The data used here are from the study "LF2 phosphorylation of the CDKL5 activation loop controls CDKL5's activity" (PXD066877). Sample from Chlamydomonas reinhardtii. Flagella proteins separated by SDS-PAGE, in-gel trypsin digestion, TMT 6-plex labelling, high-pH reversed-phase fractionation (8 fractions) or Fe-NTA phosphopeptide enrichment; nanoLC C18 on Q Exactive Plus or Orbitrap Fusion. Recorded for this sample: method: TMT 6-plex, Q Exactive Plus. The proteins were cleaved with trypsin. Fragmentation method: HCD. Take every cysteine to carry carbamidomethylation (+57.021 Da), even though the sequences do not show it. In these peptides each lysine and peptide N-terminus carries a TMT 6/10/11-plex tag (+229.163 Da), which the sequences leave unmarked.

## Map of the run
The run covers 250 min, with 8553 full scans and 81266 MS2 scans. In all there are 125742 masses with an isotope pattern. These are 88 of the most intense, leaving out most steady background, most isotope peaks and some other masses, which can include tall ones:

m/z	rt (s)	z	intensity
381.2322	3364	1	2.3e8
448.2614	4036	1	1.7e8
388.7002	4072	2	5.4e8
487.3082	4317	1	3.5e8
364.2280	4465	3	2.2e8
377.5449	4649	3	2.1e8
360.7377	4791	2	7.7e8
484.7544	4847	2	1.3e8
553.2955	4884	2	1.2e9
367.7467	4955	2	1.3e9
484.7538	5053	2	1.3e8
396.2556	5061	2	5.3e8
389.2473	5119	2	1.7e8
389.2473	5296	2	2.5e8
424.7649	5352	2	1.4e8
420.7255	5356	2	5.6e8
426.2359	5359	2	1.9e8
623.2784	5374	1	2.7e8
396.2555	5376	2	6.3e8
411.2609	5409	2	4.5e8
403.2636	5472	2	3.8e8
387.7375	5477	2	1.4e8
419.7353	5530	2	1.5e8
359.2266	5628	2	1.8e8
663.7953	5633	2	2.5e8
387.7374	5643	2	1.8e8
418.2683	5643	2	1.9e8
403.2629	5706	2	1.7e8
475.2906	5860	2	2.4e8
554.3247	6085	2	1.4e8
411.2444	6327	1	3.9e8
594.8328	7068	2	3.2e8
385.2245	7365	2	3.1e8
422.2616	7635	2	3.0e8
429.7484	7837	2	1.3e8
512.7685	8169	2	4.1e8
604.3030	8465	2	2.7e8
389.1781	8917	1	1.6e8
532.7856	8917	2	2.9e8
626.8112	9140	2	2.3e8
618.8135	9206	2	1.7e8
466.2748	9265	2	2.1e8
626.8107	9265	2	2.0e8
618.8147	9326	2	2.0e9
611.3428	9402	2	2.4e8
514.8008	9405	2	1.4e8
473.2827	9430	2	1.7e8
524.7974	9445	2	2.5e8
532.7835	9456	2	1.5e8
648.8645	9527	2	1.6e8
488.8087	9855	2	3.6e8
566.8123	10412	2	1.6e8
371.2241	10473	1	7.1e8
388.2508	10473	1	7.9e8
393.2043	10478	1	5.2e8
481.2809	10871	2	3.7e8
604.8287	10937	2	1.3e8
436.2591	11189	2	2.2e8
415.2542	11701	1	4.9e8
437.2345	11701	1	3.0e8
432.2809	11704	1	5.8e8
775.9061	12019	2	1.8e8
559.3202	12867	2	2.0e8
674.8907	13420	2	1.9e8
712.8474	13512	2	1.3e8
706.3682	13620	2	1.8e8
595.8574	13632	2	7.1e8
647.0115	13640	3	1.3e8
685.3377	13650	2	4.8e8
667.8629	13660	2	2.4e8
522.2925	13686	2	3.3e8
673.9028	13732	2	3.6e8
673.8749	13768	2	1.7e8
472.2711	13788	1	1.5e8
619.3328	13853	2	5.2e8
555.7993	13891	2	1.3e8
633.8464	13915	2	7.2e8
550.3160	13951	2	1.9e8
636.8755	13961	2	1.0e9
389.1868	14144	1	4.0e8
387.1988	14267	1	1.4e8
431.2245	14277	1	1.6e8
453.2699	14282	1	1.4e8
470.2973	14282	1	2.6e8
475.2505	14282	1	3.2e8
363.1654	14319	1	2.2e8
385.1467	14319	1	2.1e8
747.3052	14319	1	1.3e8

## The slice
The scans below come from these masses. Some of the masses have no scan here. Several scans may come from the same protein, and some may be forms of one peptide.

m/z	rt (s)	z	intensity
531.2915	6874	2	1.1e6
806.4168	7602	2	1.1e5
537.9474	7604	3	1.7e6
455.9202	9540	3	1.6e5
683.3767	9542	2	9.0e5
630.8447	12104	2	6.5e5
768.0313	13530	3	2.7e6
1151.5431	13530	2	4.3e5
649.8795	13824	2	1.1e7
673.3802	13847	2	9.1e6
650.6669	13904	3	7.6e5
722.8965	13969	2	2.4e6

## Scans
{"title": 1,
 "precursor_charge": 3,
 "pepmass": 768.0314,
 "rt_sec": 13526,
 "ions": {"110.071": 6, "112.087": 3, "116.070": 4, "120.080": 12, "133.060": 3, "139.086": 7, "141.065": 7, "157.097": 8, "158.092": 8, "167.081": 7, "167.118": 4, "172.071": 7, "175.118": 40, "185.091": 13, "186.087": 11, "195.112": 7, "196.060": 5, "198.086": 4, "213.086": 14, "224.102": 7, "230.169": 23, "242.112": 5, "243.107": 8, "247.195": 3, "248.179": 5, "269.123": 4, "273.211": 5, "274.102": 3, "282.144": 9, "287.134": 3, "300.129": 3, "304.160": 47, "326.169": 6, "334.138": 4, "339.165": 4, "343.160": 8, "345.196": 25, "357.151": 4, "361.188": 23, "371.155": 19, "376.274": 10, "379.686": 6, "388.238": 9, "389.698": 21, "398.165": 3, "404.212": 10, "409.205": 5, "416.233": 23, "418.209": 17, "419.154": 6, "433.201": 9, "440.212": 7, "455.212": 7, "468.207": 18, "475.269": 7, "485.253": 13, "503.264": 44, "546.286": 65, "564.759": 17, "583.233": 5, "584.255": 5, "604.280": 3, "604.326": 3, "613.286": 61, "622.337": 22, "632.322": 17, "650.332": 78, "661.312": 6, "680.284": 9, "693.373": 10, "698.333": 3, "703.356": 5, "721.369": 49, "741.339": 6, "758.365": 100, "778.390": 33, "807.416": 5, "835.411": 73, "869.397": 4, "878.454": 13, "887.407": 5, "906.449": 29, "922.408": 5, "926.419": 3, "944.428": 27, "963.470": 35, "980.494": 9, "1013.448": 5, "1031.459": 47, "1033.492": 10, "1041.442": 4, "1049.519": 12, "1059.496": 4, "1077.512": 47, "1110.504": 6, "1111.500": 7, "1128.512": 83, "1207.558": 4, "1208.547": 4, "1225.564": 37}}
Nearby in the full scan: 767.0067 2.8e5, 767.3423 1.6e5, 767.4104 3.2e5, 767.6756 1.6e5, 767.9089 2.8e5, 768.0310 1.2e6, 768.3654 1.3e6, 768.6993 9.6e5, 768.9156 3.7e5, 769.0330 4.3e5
Peak identities:
y1: 175.118
y2: 304.160
y3: 433.201
y4: 546.286
y5: 661.312
y6: 758.365
y6²⁺: 379.686
y7: 887.407
y8: 944.428
y9: 1031.459
y10: 1128.512
y10²⁺: 564.759
y11: 1225.564
y11²⁺: 613.286
b1: 345.196
b2: 416.233
b3: 503.264
b4: 650.332
b5: 721.369
b6: 778.390
b7: 835.411
b8: 906.449
b9: 963.470
b10: 1077.512
y1-NH3: 158.092
y2-NH3: 287.134
y6-NH3: 741.339
y7-H2O: 869.397
y8-H2O: 926.419
y9-H2O: 1013.448
y10-H2O: 1110.504
y11-H2O: 1207.558
y11-NH3: 1208.547
y11-H2O²⁺: 604.280
b3-H2O: 485.253
b4-H2O: 632.322
b5-H2O: 703.356
b10-H2O: 1059.496
a2: 388.238
a3: 475.269
a4: 622.337
a5: 693.373
a7: 807.416
a8: 878.454
a10: 1049.519
internal PS-CO: 157.097
internal PS-H2O: 167.081
internal PP-CO: 167.118
internal GN: 172.071
internal PS: 185.091
internal AGG: 186.087
internal PP: 195.112
internal PD: 213.086
internal PSG-H2O: 224.102
internal PSG: 242.112
internal AGN: 243.107
internal GNP: 269.123
internal SGE: 274.102
internal PPS: 282.144
internal GAGN: 300.129
internal PDI: 326.169
internal PPSG: 339.165
internal PSGE: 371.155
internal EPDI: 455.212
internal PPSGE: 468.207
internal PSGEPD: 583.233
internal PDIEE: 584.255
immonium R-NH3: 112.087
immonium F: 120.080
tag ion: 230.169
y10-H2O M+1: 1111.500
Possible identities:
  DASFAGGAGNPPSGEPDIEER	near certain
Protein: Uncharacterized protein (CHLRE_03g156700v5, A0A2K3DW27)

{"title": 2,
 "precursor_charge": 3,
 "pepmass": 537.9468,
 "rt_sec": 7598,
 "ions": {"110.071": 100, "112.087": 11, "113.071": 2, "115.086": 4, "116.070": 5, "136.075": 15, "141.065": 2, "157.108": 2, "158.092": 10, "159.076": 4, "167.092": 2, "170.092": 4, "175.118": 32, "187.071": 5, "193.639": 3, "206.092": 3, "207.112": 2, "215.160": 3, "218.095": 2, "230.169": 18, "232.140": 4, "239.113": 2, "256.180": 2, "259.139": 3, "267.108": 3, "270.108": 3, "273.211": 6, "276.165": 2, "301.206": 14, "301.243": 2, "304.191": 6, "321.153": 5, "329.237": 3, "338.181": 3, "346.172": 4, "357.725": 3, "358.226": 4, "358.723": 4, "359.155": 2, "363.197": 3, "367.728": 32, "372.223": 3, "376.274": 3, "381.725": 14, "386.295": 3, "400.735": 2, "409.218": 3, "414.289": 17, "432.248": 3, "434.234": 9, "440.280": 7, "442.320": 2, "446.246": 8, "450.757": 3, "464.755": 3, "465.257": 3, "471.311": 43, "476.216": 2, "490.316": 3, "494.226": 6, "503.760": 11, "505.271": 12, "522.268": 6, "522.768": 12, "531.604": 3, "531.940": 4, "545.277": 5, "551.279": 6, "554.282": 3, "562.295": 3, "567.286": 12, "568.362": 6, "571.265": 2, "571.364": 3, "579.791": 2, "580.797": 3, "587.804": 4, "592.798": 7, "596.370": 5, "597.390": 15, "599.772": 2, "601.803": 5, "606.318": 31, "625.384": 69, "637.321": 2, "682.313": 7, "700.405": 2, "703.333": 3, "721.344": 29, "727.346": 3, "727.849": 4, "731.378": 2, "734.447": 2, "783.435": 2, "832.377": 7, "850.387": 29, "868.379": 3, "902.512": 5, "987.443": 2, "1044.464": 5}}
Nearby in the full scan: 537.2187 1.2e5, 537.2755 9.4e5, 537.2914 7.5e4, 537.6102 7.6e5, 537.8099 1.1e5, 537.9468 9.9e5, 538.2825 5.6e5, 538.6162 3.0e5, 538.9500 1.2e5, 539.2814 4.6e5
Peak identities:
y1: 175.118
y2: 276.165
y3: 363.197
y4: 434.234
y5: 505.271
y6: 606.318
y7: 721.344
y8: 850.387
y9: 987.443
y9²⁺: 494.226
y10: 1044.464
y11²⁺: 571.265
y12²⁺: 599.772
b1: 301.206
b2: 414.289
b3: 471.311
b4: 568.362
b5: 625.384
b6²⁺: 381.725
b7²⁺: 446.246
b8²⁺: 503.760
b9²⁺: 554.282
y1-H2O: 157.108
y1-NH3: 158.092
y2-NH3: 259.139
y3-NH3: 346.172
y7-H2O: 703.333
y8-H2O: 832.377
b9-H2O²⁺: 545.277
b10-H2O²⁺: 580.797
a1: 273.211
a2: 386.295
a5: 597.390
precursor-H2O³⁺: 531.940
internal AS-H2O: 141.065
internal AS: 159.076
internal HE-CO: 239.113
internal HE: 267.108
internal DTAA: 359.155
immonium H: 110.071
immonium R-NH3: 112.087
tag ion: 230.169
Possible identities:
  ALGPGHEDTAASTR	near certain
Protein: Uncharacterized protein (CHLRE_03g156700v5, A0A2K3DW27)
Looks chimeric with: RAVGEGEDGTAYR/3 at m/z 537.28, with y2 338.181, y3 409.218, y5 567.286, y6 682.313, y8 868.379

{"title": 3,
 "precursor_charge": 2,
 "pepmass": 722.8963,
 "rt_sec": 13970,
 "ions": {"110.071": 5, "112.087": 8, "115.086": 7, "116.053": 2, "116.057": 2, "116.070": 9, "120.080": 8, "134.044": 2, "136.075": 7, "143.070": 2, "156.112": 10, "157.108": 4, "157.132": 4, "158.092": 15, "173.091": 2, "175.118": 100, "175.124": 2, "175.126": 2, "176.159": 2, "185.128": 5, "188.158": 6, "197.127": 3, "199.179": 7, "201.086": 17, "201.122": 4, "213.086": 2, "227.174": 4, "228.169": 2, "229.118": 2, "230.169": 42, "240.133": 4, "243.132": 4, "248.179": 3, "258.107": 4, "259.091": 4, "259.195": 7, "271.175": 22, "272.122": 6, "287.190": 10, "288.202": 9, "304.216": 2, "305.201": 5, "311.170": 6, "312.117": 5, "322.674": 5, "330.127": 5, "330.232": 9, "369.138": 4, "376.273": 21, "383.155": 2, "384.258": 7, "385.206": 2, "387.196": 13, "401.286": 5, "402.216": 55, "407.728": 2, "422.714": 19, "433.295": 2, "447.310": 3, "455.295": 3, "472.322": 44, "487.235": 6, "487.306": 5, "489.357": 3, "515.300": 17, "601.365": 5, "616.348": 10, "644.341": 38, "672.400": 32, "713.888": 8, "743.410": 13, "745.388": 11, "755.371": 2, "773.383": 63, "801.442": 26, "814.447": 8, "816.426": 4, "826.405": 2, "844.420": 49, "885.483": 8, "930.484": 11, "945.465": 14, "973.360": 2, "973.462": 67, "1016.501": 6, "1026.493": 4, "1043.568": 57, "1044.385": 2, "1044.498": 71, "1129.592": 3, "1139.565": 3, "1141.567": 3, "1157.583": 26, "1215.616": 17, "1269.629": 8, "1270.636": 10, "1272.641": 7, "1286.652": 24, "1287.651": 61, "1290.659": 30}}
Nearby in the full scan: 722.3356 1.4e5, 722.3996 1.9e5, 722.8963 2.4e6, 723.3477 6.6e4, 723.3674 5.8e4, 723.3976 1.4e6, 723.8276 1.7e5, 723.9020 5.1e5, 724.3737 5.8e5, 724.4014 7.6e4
Peak identities:
y1: 175.118
y2: 288.202
y3: 401.286
y4: 472.322
y5: 601.365
y6: 672.400
y7: 801.442
y8: 930.484
y9: 1043.568
b1: 287.190
b2: 402.216
b3: 515.300
b4: 644.341
b5: 773.383
b6: 844.420
b7: 973.462
b8: 1044.498
b9: 1157.583
y1-H2O: 157.108
y1-NH3: 158.092
y2-NH3: 271.175
y3-NH3: 384.258
y4-NH3: 455.295
y10-NH3: 1141.567
b5-H2O: 755.371
b6-H2O: 826.405
b8-H2O: 1026.493
b9-H2O: 1139.565
a1: 259.195
a3: 487.306
a4: 616.348
a5: 745.388
a6: 816.426
a7: 945.465
a8: 1016.501
a9: 1129.592
precursor-H2O²⁺: 713.888
internal AL-CO: 157.132
internal EA-CO: 173.091
internal AL: 185.128
internal LL-CO: 199.179
internal EA: 201.086
internal DL-CO: 201.122
internal LL: 227.174
internal DL: 229.118
internal LE: 243.132
internal EE: 259.091
internal AEA: 272.122
internal EEA-H2O: 312.117
internal EEA: 330.127
internal AEAL: 385.206
immonium R-NH3: 112.087
tag ion: 230.169
Possible identities:
  GDLEEAEALLR	near certain
Protein: Uncharacterized protein (CHLRE_03g156700v5, A0A2K3DW27)

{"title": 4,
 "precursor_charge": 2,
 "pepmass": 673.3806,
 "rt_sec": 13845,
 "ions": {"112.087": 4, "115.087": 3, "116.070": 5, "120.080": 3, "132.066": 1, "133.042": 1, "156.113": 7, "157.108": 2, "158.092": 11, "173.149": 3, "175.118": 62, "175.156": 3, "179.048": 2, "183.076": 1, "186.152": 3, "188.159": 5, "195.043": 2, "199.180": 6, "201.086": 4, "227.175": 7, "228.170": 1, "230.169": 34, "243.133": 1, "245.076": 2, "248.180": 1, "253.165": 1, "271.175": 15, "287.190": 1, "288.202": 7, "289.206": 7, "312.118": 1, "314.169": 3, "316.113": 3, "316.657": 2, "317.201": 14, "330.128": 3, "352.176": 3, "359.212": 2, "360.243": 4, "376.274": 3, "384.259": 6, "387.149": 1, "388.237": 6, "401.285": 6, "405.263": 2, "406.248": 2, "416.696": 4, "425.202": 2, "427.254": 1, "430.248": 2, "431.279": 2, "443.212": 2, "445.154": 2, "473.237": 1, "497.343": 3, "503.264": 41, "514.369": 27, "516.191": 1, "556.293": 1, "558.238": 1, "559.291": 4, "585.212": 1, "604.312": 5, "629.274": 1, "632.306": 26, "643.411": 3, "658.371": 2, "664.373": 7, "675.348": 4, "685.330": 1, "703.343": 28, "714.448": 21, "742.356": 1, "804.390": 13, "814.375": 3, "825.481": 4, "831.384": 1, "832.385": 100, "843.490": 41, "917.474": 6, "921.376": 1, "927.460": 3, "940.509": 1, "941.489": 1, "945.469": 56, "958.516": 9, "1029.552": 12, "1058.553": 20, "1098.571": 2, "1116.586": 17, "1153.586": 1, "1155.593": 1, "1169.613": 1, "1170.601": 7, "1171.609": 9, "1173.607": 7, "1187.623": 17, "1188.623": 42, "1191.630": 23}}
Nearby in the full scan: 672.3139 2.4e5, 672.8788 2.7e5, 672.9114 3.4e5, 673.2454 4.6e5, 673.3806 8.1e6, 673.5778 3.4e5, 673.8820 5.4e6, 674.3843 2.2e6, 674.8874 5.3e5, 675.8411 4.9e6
Peak identities:
y1: 175.118
y2: 288.202
y3: 401.285
y4: 514.369
y5: 643.411
y6: 714.448
y7: 843.490
y8: 958.516
y9: 1029.552
b1: 317.201
b2: 388.237
b3: 503.264
b4: 632.306
b5: 703.343
b6: 832.385
b7: 945.469
b8: 1058.553
y1-H2O: 157.108
y1-NH3: 158.092
y2-NH3: 271.175
y3-NH3: 384.259
y4-NH3: 497.343
y7-H2O: 825.481
y8-H2O: 940.509
y8-NH3: 941.489
b5-H2O: 685.330
b6-H2O: 814.375
b7-H2O: 927.460
a1: 289.206
a2: 360.243
a4: 604.312
a5: 675.348
a6: 804.390
a7: 917.474
precursor-H2O²⁺: 664.373
internal EA-H2O: 183.076
internal LL-CO: 199.180
internal EA: 201.086
internal LL: 227.175
internal EL: 243.133
internal DE: 245.076
internal EAE-H2O: 312.118
internal AEL: 314.169
internal ADE: 316.113
internal EAE: 330.128
internal ADEA: 387.149
internal AELL: 427.254
internal EAEL: 443.212
internal DEAE: 445.154
immonium R-NH3: 112.087
tag ion: 230.169
Possible identities:
  SADEAELLLR	near certain
Protein: Uncharacterized protein (CHLRE_03g156700v5, A0A2K3DW27)

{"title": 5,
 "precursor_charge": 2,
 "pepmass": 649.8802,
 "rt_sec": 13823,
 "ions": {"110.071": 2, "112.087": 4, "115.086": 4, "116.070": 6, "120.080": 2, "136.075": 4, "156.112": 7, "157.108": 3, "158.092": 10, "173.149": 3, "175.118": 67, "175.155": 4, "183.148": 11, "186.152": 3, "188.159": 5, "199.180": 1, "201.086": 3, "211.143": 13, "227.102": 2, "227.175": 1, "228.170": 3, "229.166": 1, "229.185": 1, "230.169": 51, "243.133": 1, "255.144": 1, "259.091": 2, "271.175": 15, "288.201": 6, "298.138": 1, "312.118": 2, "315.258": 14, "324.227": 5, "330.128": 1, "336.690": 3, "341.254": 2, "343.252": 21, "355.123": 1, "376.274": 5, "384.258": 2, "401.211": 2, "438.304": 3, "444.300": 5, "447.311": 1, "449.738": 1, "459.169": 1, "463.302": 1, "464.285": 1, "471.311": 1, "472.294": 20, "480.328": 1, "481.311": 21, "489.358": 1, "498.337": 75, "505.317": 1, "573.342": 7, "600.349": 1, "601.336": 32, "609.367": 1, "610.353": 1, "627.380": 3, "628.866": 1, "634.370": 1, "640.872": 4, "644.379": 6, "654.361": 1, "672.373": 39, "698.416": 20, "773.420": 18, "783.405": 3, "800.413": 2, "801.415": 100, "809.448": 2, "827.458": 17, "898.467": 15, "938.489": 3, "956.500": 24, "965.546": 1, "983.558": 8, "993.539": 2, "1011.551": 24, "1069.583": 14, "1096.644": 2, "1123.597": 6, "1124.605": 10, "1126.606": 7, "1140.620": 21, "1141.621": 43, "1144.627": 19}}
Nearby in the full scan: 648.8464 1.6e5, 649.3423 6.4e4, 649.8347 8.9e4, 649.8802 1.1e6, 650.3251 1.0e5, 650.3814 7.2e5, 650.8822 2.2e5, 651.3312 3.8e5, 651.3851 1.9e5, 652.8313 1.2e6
Peak identities:
y1: 175.118
y2: 288.201
y4: 498.337
y5: 627.380
y6: 698.416
y7: 827.458
y8: 956.500
b1: 343.252
b2: 472.294
b3: 601.336
b4: 672.373
b5: 801.415
b6: 898.467
b7: 1011.551
y1-H2O: 157.108
y1-NH3: 158.092
y2-NH3: 271.175
y3-NH3: 384.258
y4-H2O: 480.328
y4-NH3: 481.311
y5-H2O: 609.367
y5-NH3: 610.353
y7-H2O: 809.448
y8-H2O: 938.489
b4-H2O: 654.361
b5-H2O: 783.405
b7-H2O: 993.539
a1: 315.258
a2: 444.300
a3: 573.342
a4: 644.379
a5: 773.420
a7: 983.558
precursor-H2O²⁺: 640.872
internal PL-CO: 183.148
internal LL-CO: 199.180
internal EA: 201.086
internal PL: 211.143
internal EP: 227.102
internal LL: 227.175
internal EE: 259.091
internal AEP: 298.138
internal EEA-H2O: 312.118
internal PLL: 324.227
internal EEA: 330.128
internal EEAE: 459.169
immonium R-NH3: 112.087
tag ion: 230.169
Possible identities:
  LEEAEPLLR	near certain
Protein: Uncharacterized protein (CHLRE_03g156700v5, A0A2K3DW27)

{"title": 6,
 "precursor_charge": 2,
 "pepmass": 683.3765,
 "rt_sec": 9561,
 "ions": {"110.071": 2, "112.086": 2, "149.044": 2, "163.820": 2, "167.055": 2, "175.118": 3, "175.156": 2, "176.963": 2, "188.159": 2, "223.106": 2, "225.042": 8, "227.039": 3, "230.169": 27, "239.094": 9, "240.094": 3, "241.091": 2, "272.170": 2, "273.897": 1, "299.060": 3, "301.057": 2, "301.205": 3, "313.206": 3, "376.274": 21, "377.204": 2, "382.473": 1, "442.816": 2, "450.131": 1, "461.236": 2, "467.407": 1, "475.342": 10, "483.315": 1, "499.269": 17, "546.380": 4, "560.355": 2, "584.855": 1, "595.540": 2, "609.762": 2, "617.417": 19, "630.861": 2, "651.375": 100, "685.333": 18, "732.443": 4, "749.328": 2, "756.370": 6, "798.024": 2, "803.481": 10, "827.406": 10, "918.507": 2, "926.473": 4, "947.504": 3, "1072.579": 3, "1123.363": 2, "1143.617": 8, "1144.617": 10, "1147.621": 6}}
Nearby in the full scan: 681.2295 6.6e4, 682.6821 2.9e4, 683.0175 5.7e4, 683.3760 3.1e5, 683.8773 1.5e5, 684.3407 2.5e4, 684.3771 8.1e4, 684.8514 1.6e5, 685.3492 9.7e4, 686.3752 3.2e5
Peak identities:
y1: 376.274
y2: 475.342
y3: 546.380
y4: 617.417
y5: 732.443
y6: 803.481
y7: 918.507
b1: 377.204
b5: 749.328
b3-CH4SO: 499.269
b5-CH4SO: 685.333
b6-CH4SO: 756.370
b7-CH4SO: 827.406
b8-CH4SO: 926.473
precursor-CH4SO²⁺: 651.375
tag ion: 230.169
Possible identities:
  M(ox)ADADAAVK	near certain
Protein: Uncharacterized protein (CHLRE_03g156700v5, A0A2K3DW27)

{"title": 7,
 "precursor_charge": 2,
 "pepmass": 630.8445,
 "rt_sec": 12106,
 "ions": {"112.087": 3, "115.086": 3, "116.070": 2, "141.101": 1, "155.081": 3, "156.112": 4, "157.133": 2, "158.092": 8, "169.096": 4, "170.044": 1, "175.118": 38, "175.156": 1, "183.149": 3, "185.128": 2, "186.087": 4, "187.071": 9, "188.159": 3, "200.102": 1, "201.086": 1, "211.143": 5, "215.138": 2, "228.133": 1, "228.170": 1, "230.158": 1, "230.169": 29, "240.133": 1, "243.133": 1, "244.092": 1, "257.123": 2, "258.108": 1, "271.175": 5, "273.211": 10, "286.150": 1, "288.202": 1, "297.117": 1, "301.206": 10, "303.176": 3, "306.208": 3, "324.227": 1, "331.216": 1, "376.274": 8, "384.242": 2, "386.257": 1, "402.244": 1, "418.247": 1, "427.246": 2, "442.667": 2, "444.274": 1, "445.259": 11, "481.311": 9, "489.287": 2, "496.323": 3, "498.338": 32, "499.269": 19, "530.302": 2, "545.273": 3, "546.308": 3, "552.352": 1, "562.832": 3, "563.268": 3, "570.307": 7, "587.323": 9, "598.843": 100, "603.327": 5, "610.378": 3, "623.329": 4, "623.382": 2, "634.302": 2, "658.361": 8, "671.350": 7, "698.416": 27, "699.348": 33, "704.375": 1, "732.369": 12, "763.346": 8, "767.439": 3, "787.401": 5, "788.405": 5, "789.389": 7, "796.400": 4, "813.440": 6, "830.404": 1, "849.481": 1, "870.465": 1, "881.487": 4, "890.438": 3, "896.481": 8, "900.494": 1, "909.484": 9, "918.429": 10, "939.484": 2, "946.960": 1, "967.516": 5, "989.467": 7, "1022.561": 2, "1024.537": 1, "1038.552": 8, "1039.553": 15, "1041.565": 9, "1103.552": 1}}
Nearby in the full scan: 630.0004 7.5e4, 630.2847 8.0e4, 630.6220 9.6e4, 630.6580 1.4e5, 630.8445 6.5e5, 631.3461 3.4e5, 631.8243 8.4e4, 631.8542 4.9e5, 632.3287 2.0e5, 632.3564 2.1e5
Peak identities:
y1: 175.118
y2: 288.202
y4: 498.338
y6: 698.416
y7: 813.440
b1: 301.206
b3: 563.268
b4: 634.302
b5: 763.346
y1-NH3: 158.092
y2-NH3: 271.175
y4-NH3: 481.311
y8-CH4SO: 896.481
b2-CH4SO: 384.242
b3-CH4SO: 499.269
b4-CH4SO: 570.307
b5-CH4SO: 699.348
b6-CH4SO: 796.400
b7-CH4SO: 909.484
b8-CH4SO: 1022.561
a1: 273.211
precursor-CH4SO²⁺: 598.843
internal PLL: 324.227
immonium R-NH3: 112.087
tag ion: 230.169
Possible identities:
  AM(ox)DAEPLLR	very likely
Protein: Uncharacterized protein (CHLRE_03g156700v5, A0A2K3DW27)
Looks chimeric with: TSAGGEGEAIEAGGAVAGR/3 at m/z 630.32, with y3 303.176, y4 402.244, b2 418.247, b3 489.287, y6 530.302, b4 546.308, y7 587.323, b5 603.327, y8 658.361, b6 732.369, y9 787.401, b7 789.389, b8 918.429, b9 989.467

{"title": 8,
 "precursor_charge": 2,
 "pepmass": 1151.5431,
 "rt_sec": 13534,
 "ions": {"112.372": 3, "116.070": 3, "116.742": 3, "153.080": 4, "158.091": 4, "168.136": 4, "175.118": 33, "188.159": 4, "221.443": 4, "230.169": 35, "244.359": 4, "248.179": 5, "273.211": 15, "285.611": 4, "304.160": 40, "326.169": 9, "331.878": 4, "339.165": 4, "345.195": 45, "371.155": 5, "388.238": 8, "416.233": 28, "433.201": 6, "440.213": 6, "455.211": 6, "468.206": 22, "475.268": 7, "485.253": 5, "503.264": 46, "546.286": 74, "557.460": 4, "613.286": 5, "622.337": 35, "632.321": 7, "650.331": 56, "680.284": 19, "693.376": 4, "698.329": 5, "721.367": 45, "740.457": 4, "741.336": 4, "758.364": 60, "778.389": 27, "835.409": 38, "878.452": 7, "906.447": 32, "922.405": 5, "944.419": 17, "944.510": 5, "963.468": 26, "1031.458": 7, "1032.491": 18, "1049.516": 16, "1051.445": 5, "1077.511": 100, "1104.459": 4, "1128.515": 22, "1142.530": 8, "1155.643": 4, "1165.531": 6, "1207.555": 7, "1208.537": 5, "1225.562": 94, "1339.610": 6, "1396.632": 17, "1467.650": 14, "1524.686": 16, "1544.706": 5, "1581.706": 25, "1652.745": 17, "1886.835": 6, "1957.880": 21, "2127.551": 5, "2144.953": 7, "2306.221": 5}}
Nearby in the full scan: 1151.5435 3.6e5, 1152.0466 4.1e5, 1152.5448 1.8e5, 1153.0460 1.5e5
The same neutral mass as scan 1, at another charge and at about the same time. Shared peaks include that scan's y3, y4, y6, y8, y9, y10, y11 and y11²⁺.
Peak identities:
y1: 175.118
y2: 304.160
y3: 433.201
y4: 546.286
y6: 758.364
y8: 944.419
y9: 1031.458
y10: 1128.515
y11: 1225.562
y11²⁺: 613.286
y12: 1339.610
y13: 1396.632
y14: 1467.650
y15: 1524.686
y16: 1581.706
y17: 1652.745
y19: 1886.835
y20: 1957.880
b1: 345.195
b2: 416.233
b3: 503.264
b4: 650.331
b5: 721.367
b6: 778.389
b7: 835.409
b8: 906.447
b9: 963.468
b10: 1077.511
b15: 1544.706
y1-NH3: 158.091
y6-NH3: 741.336
y11-H2O: 1207.555
y11-NH3: 1208.537
b3-H2O: 485.253
b4-H2O: 632.321
a2: 388.238
a3: 475.268
a4: 622.337
a5: 693.376
a8: 878.452
a10: 1049.516
precursor-H2O²⁺: 1142.530
internal PDI: 326.169
internal PPSG: 339.165
internal PSGE: 371.155
internal EPDI: 455.211
internal PPSGE: 468.206
tag ion: 230.169
Possible identities:
  DASFAGGAGNPPSGEPDIEER	near certain
Protein: Uncharacterized protein (CHLRE_03g156700v5, A0A2K3DW27)

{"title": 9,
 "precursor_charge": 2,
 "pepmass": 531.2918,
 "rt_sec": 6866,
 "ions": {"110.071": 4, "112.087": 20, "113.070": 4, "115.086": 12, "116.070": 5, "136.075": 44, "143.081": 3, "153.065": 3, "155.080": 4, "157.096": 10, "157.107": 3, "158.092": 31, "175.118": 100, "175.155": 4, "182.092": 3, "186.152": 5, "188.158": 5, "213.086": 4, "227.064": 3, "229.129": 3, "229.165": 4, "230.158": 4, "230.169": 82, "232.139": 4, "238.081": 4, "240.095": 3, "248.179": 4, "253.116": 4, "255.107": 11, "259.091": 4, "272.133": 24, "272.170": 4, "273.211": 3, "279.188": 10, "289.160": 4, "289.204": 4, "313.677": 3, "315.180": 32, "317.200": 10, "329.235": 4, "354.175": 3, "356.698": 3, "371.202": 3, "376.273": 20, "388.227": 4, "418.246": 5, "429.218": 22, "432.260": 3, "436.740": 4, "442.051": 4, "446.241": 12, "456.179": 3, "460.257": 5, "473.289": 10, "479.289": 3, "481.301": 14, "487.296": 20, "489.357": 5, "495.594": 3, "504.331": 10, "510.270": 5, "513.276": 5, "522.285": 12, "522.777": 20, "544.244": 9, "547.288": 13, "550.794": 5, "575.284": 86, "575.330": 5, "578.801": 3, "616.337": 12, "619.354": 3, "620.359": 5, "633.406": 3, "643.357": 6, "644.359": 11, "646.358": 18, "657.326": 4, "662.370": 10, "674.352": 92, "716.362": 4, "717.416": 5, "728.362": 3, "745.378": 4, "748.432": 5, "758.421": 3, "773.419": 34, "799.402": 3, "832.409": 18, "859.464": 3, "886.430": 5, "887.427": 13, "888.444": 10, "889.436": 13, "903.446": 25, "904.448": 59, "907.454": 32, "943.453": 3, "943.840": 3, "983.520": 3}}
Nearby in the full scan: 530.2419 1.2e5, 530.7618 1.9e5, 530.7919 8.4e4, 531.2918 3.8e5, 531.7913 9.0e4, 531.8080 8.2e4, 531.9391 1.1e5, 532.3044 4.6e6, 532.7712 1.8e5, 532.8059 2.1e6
Peak identities:
y1: 175.118
y2: 289.160
y3: 388.227
y4: 487.296
y5: 616.337
y6: 745.378
b1: 317.200
b2: 446.241
b3: 575.284
b4: 674.352
b5: 773.419
y1-H2O: 157.107
y1-NH3: 158.092
y2-NH3: 272.133
y3-NH3: 371.202
a1: 289.204
a2: 418.246
a3: 547.288
a4: 646.358
precursor-H2O²⁺: 522.285
precursor-NH3²⁺: 522.777
internal EE: 259.091
immonium R-NH3: 112.087
tag ion: 230.169
Possible identities:
  SEEVVNR	near certain
Protein: Uncharacterized protein (CHLRE_03g156700v5, A0A2K3DW27)

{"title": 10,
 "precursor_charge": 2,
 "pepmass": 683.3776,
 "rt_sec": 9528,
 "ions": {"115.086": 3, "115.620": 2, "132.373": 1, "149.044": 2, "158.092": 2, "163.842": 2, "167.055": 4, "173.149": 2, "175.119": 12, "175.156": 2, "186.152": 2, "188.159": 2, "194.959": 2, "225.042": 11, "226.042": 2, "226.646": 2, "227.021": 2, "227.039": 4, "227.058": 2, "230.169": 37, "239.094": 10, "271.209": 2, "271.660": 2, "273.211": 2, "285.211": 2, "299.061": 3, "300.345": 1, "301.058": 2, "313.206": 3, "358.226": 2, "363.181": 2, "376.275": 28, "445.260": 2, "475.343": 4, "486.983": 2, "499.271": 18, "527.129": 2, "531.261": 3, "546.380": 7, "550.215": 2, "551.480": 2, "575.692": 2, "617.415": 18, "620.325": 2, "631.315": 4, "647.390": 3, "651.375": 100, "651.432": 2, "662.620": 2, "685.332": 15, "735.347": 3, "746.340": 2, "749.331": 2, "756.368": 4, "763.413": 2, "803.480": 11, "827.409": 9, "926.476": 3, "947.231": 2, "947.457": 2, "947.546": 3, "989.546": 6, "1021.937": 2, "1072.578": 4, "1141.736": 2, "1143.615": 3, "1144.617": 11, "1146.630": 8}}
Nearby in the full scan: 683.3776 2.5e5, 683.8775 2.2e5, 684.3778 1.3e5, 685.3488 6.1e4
Same precursor as scan 6. Recurring here: scan 6's b5, y1, y2, y3, y4 and y6.
Peak identities:
y1: 376.275
y2: 475.343
y3: 546.380
y4: 617.415
y6: 803.480
y8: 989.546
b5: 749.331
b3-CH4SO: 499.271
b5-CH4SO: 685.332
b6-CH4SO: 756.368
b7-CH4SO: 827.409
b8-CH4SO: 926.476
precursor-CH4SO²⁺: 651.375
tag ion: 230.169
Possible identities:
  M(ox)ADADAAVK	near certain
Protein: Uncharacterized protein (CHLRE_03g156700v5, A0A2K3DW27)

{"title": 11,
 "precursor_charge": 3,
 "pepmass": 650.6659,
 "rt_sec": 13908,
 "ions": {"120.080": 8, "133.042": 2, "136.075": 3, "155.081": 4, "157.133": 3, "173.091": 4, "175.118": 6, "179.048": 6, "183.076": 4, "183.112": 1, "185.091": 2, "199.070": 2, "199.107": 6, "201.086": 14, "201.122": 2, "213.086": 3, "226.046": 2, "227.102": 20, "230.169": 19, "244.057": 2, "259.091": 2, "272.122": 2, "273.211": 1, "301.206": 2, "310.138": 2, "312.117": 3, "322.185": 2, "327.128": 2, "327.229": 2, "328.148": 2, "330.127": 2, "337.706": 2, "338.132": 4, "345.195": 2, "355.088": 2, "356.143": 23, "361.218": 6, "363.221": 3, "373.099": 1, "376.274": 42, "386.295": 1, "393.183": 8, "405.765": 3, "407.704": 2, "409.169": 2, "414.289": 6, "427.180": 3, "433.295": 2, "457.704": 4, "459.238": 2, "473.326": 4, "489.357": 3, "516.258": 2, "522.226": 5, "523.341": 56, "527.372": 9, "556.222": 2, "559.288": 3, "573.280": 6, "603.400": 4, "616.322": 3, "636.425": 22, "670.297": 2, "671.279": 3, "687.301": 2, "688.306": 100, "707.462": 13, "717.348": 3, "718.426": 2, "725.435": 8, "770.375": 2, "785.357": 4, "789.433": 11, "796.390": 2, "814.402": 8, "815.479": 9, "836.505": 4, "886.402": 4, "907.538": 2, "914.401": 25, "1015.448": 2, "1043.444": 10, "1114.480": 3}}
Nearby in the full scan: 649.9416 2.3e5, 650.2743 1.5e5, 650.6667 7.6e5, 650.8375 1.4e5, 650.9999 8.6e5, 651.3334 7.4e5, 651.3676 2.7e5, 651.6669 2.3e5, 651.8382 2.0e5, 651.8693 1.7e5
Peak identities:
y1: 376.274
y2: 523.341
y3: 636.425
y4: 707.462
y5: 836.505
y6: 907.538
b1: 345.195
b2: 459.238
b3: 516.258
b4: 573.280
b5: 688.306
b6: 785.357
b7: 914.401
b8: 1043.444
b9: 1114.480
b5-H2O: 670.297
b5-NH3: 671.279
a7: 886.402
a8: 1015.448
internal EA-CO: 173.091
internal EA-H2O: 183.076
internal DP-CO: 185.091
internal PE-CO: 199.107
internal EA: 201.086
internal DP: 213.086
internal PE: 227.102
internal EE: 259.091
internal AEA: 272.122
internal EEA-H2O: 312.117
internal GGDP: 327.128
internal EEA: 330.127
internal PEE-H2O: 338.132
internal PEE: 356.143
internal PEEA: 427.180
internal PEEAE: 556.222
immonium F: 120.080
tag ion: 230.169
Possible identities:
  DNGGDPEEAEALFK	near certain
Protein: Uncharacterized protein (CHLRE_03g156700v5, A0A2K3DW27)

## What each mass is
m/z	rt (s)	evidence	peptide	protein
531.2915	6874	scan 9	SEEVVNR	Uncharacterized protein (A0A2K3DW27)
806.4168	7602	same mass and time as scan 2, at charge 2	ALGPGHEDTAASTR	Uncharacterized protein (A0A2K3DW27)
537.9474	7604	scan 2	ALGPGHEDTAASTR	Uncharacterized protein (A0A2K3DW27)
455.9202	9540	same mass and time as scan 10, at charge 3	M(ox)ADADAAVK	Uncharacterized protein (A0A2K3DW27)
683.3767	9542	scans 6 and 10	M(ox)ADADAAVK	Uncharacterized protein (A0A2K3DW27)
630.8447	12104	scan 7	AM(ox)DAEPLLR	Uncharacterized protein (A0A2K3DW27)
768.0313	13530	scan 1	DASFAGGAGNPPSGEPDIEER	Uncharacterized protein (A0A2K3DW27)
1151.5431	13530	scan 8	DASFAGGAGNPPSGEPDIEER	Uncharacterized protein (A0A2K3DW27)
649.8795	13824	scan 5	LEEAEPLLR	Uncharacterized protein (A0A2K3DW27)
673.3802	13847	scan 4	SADEAELLLR	Uncharacterized protein (A0A2K3DW27)
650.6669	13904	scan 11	DNGGDPEEAEALFK	Uncharacterized protein (A0A2K3DW27)
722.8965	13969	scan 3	GDLEEAEALLR	Uncharacterized protein (A0A2K3DW27)

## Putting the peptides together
- Scans 1, 2, 3, 4, 5, 6, 7, 8, 9, 10 and 11: 9 peptides of Uncharacterized protein (CHLRE_03g156700v5, A0A2K3DW27). These scans cover residues 30-36, 382-411, 508-517, 724-732, 764-774, 892-900, 909-922 and 972-985 of its 1755 residues.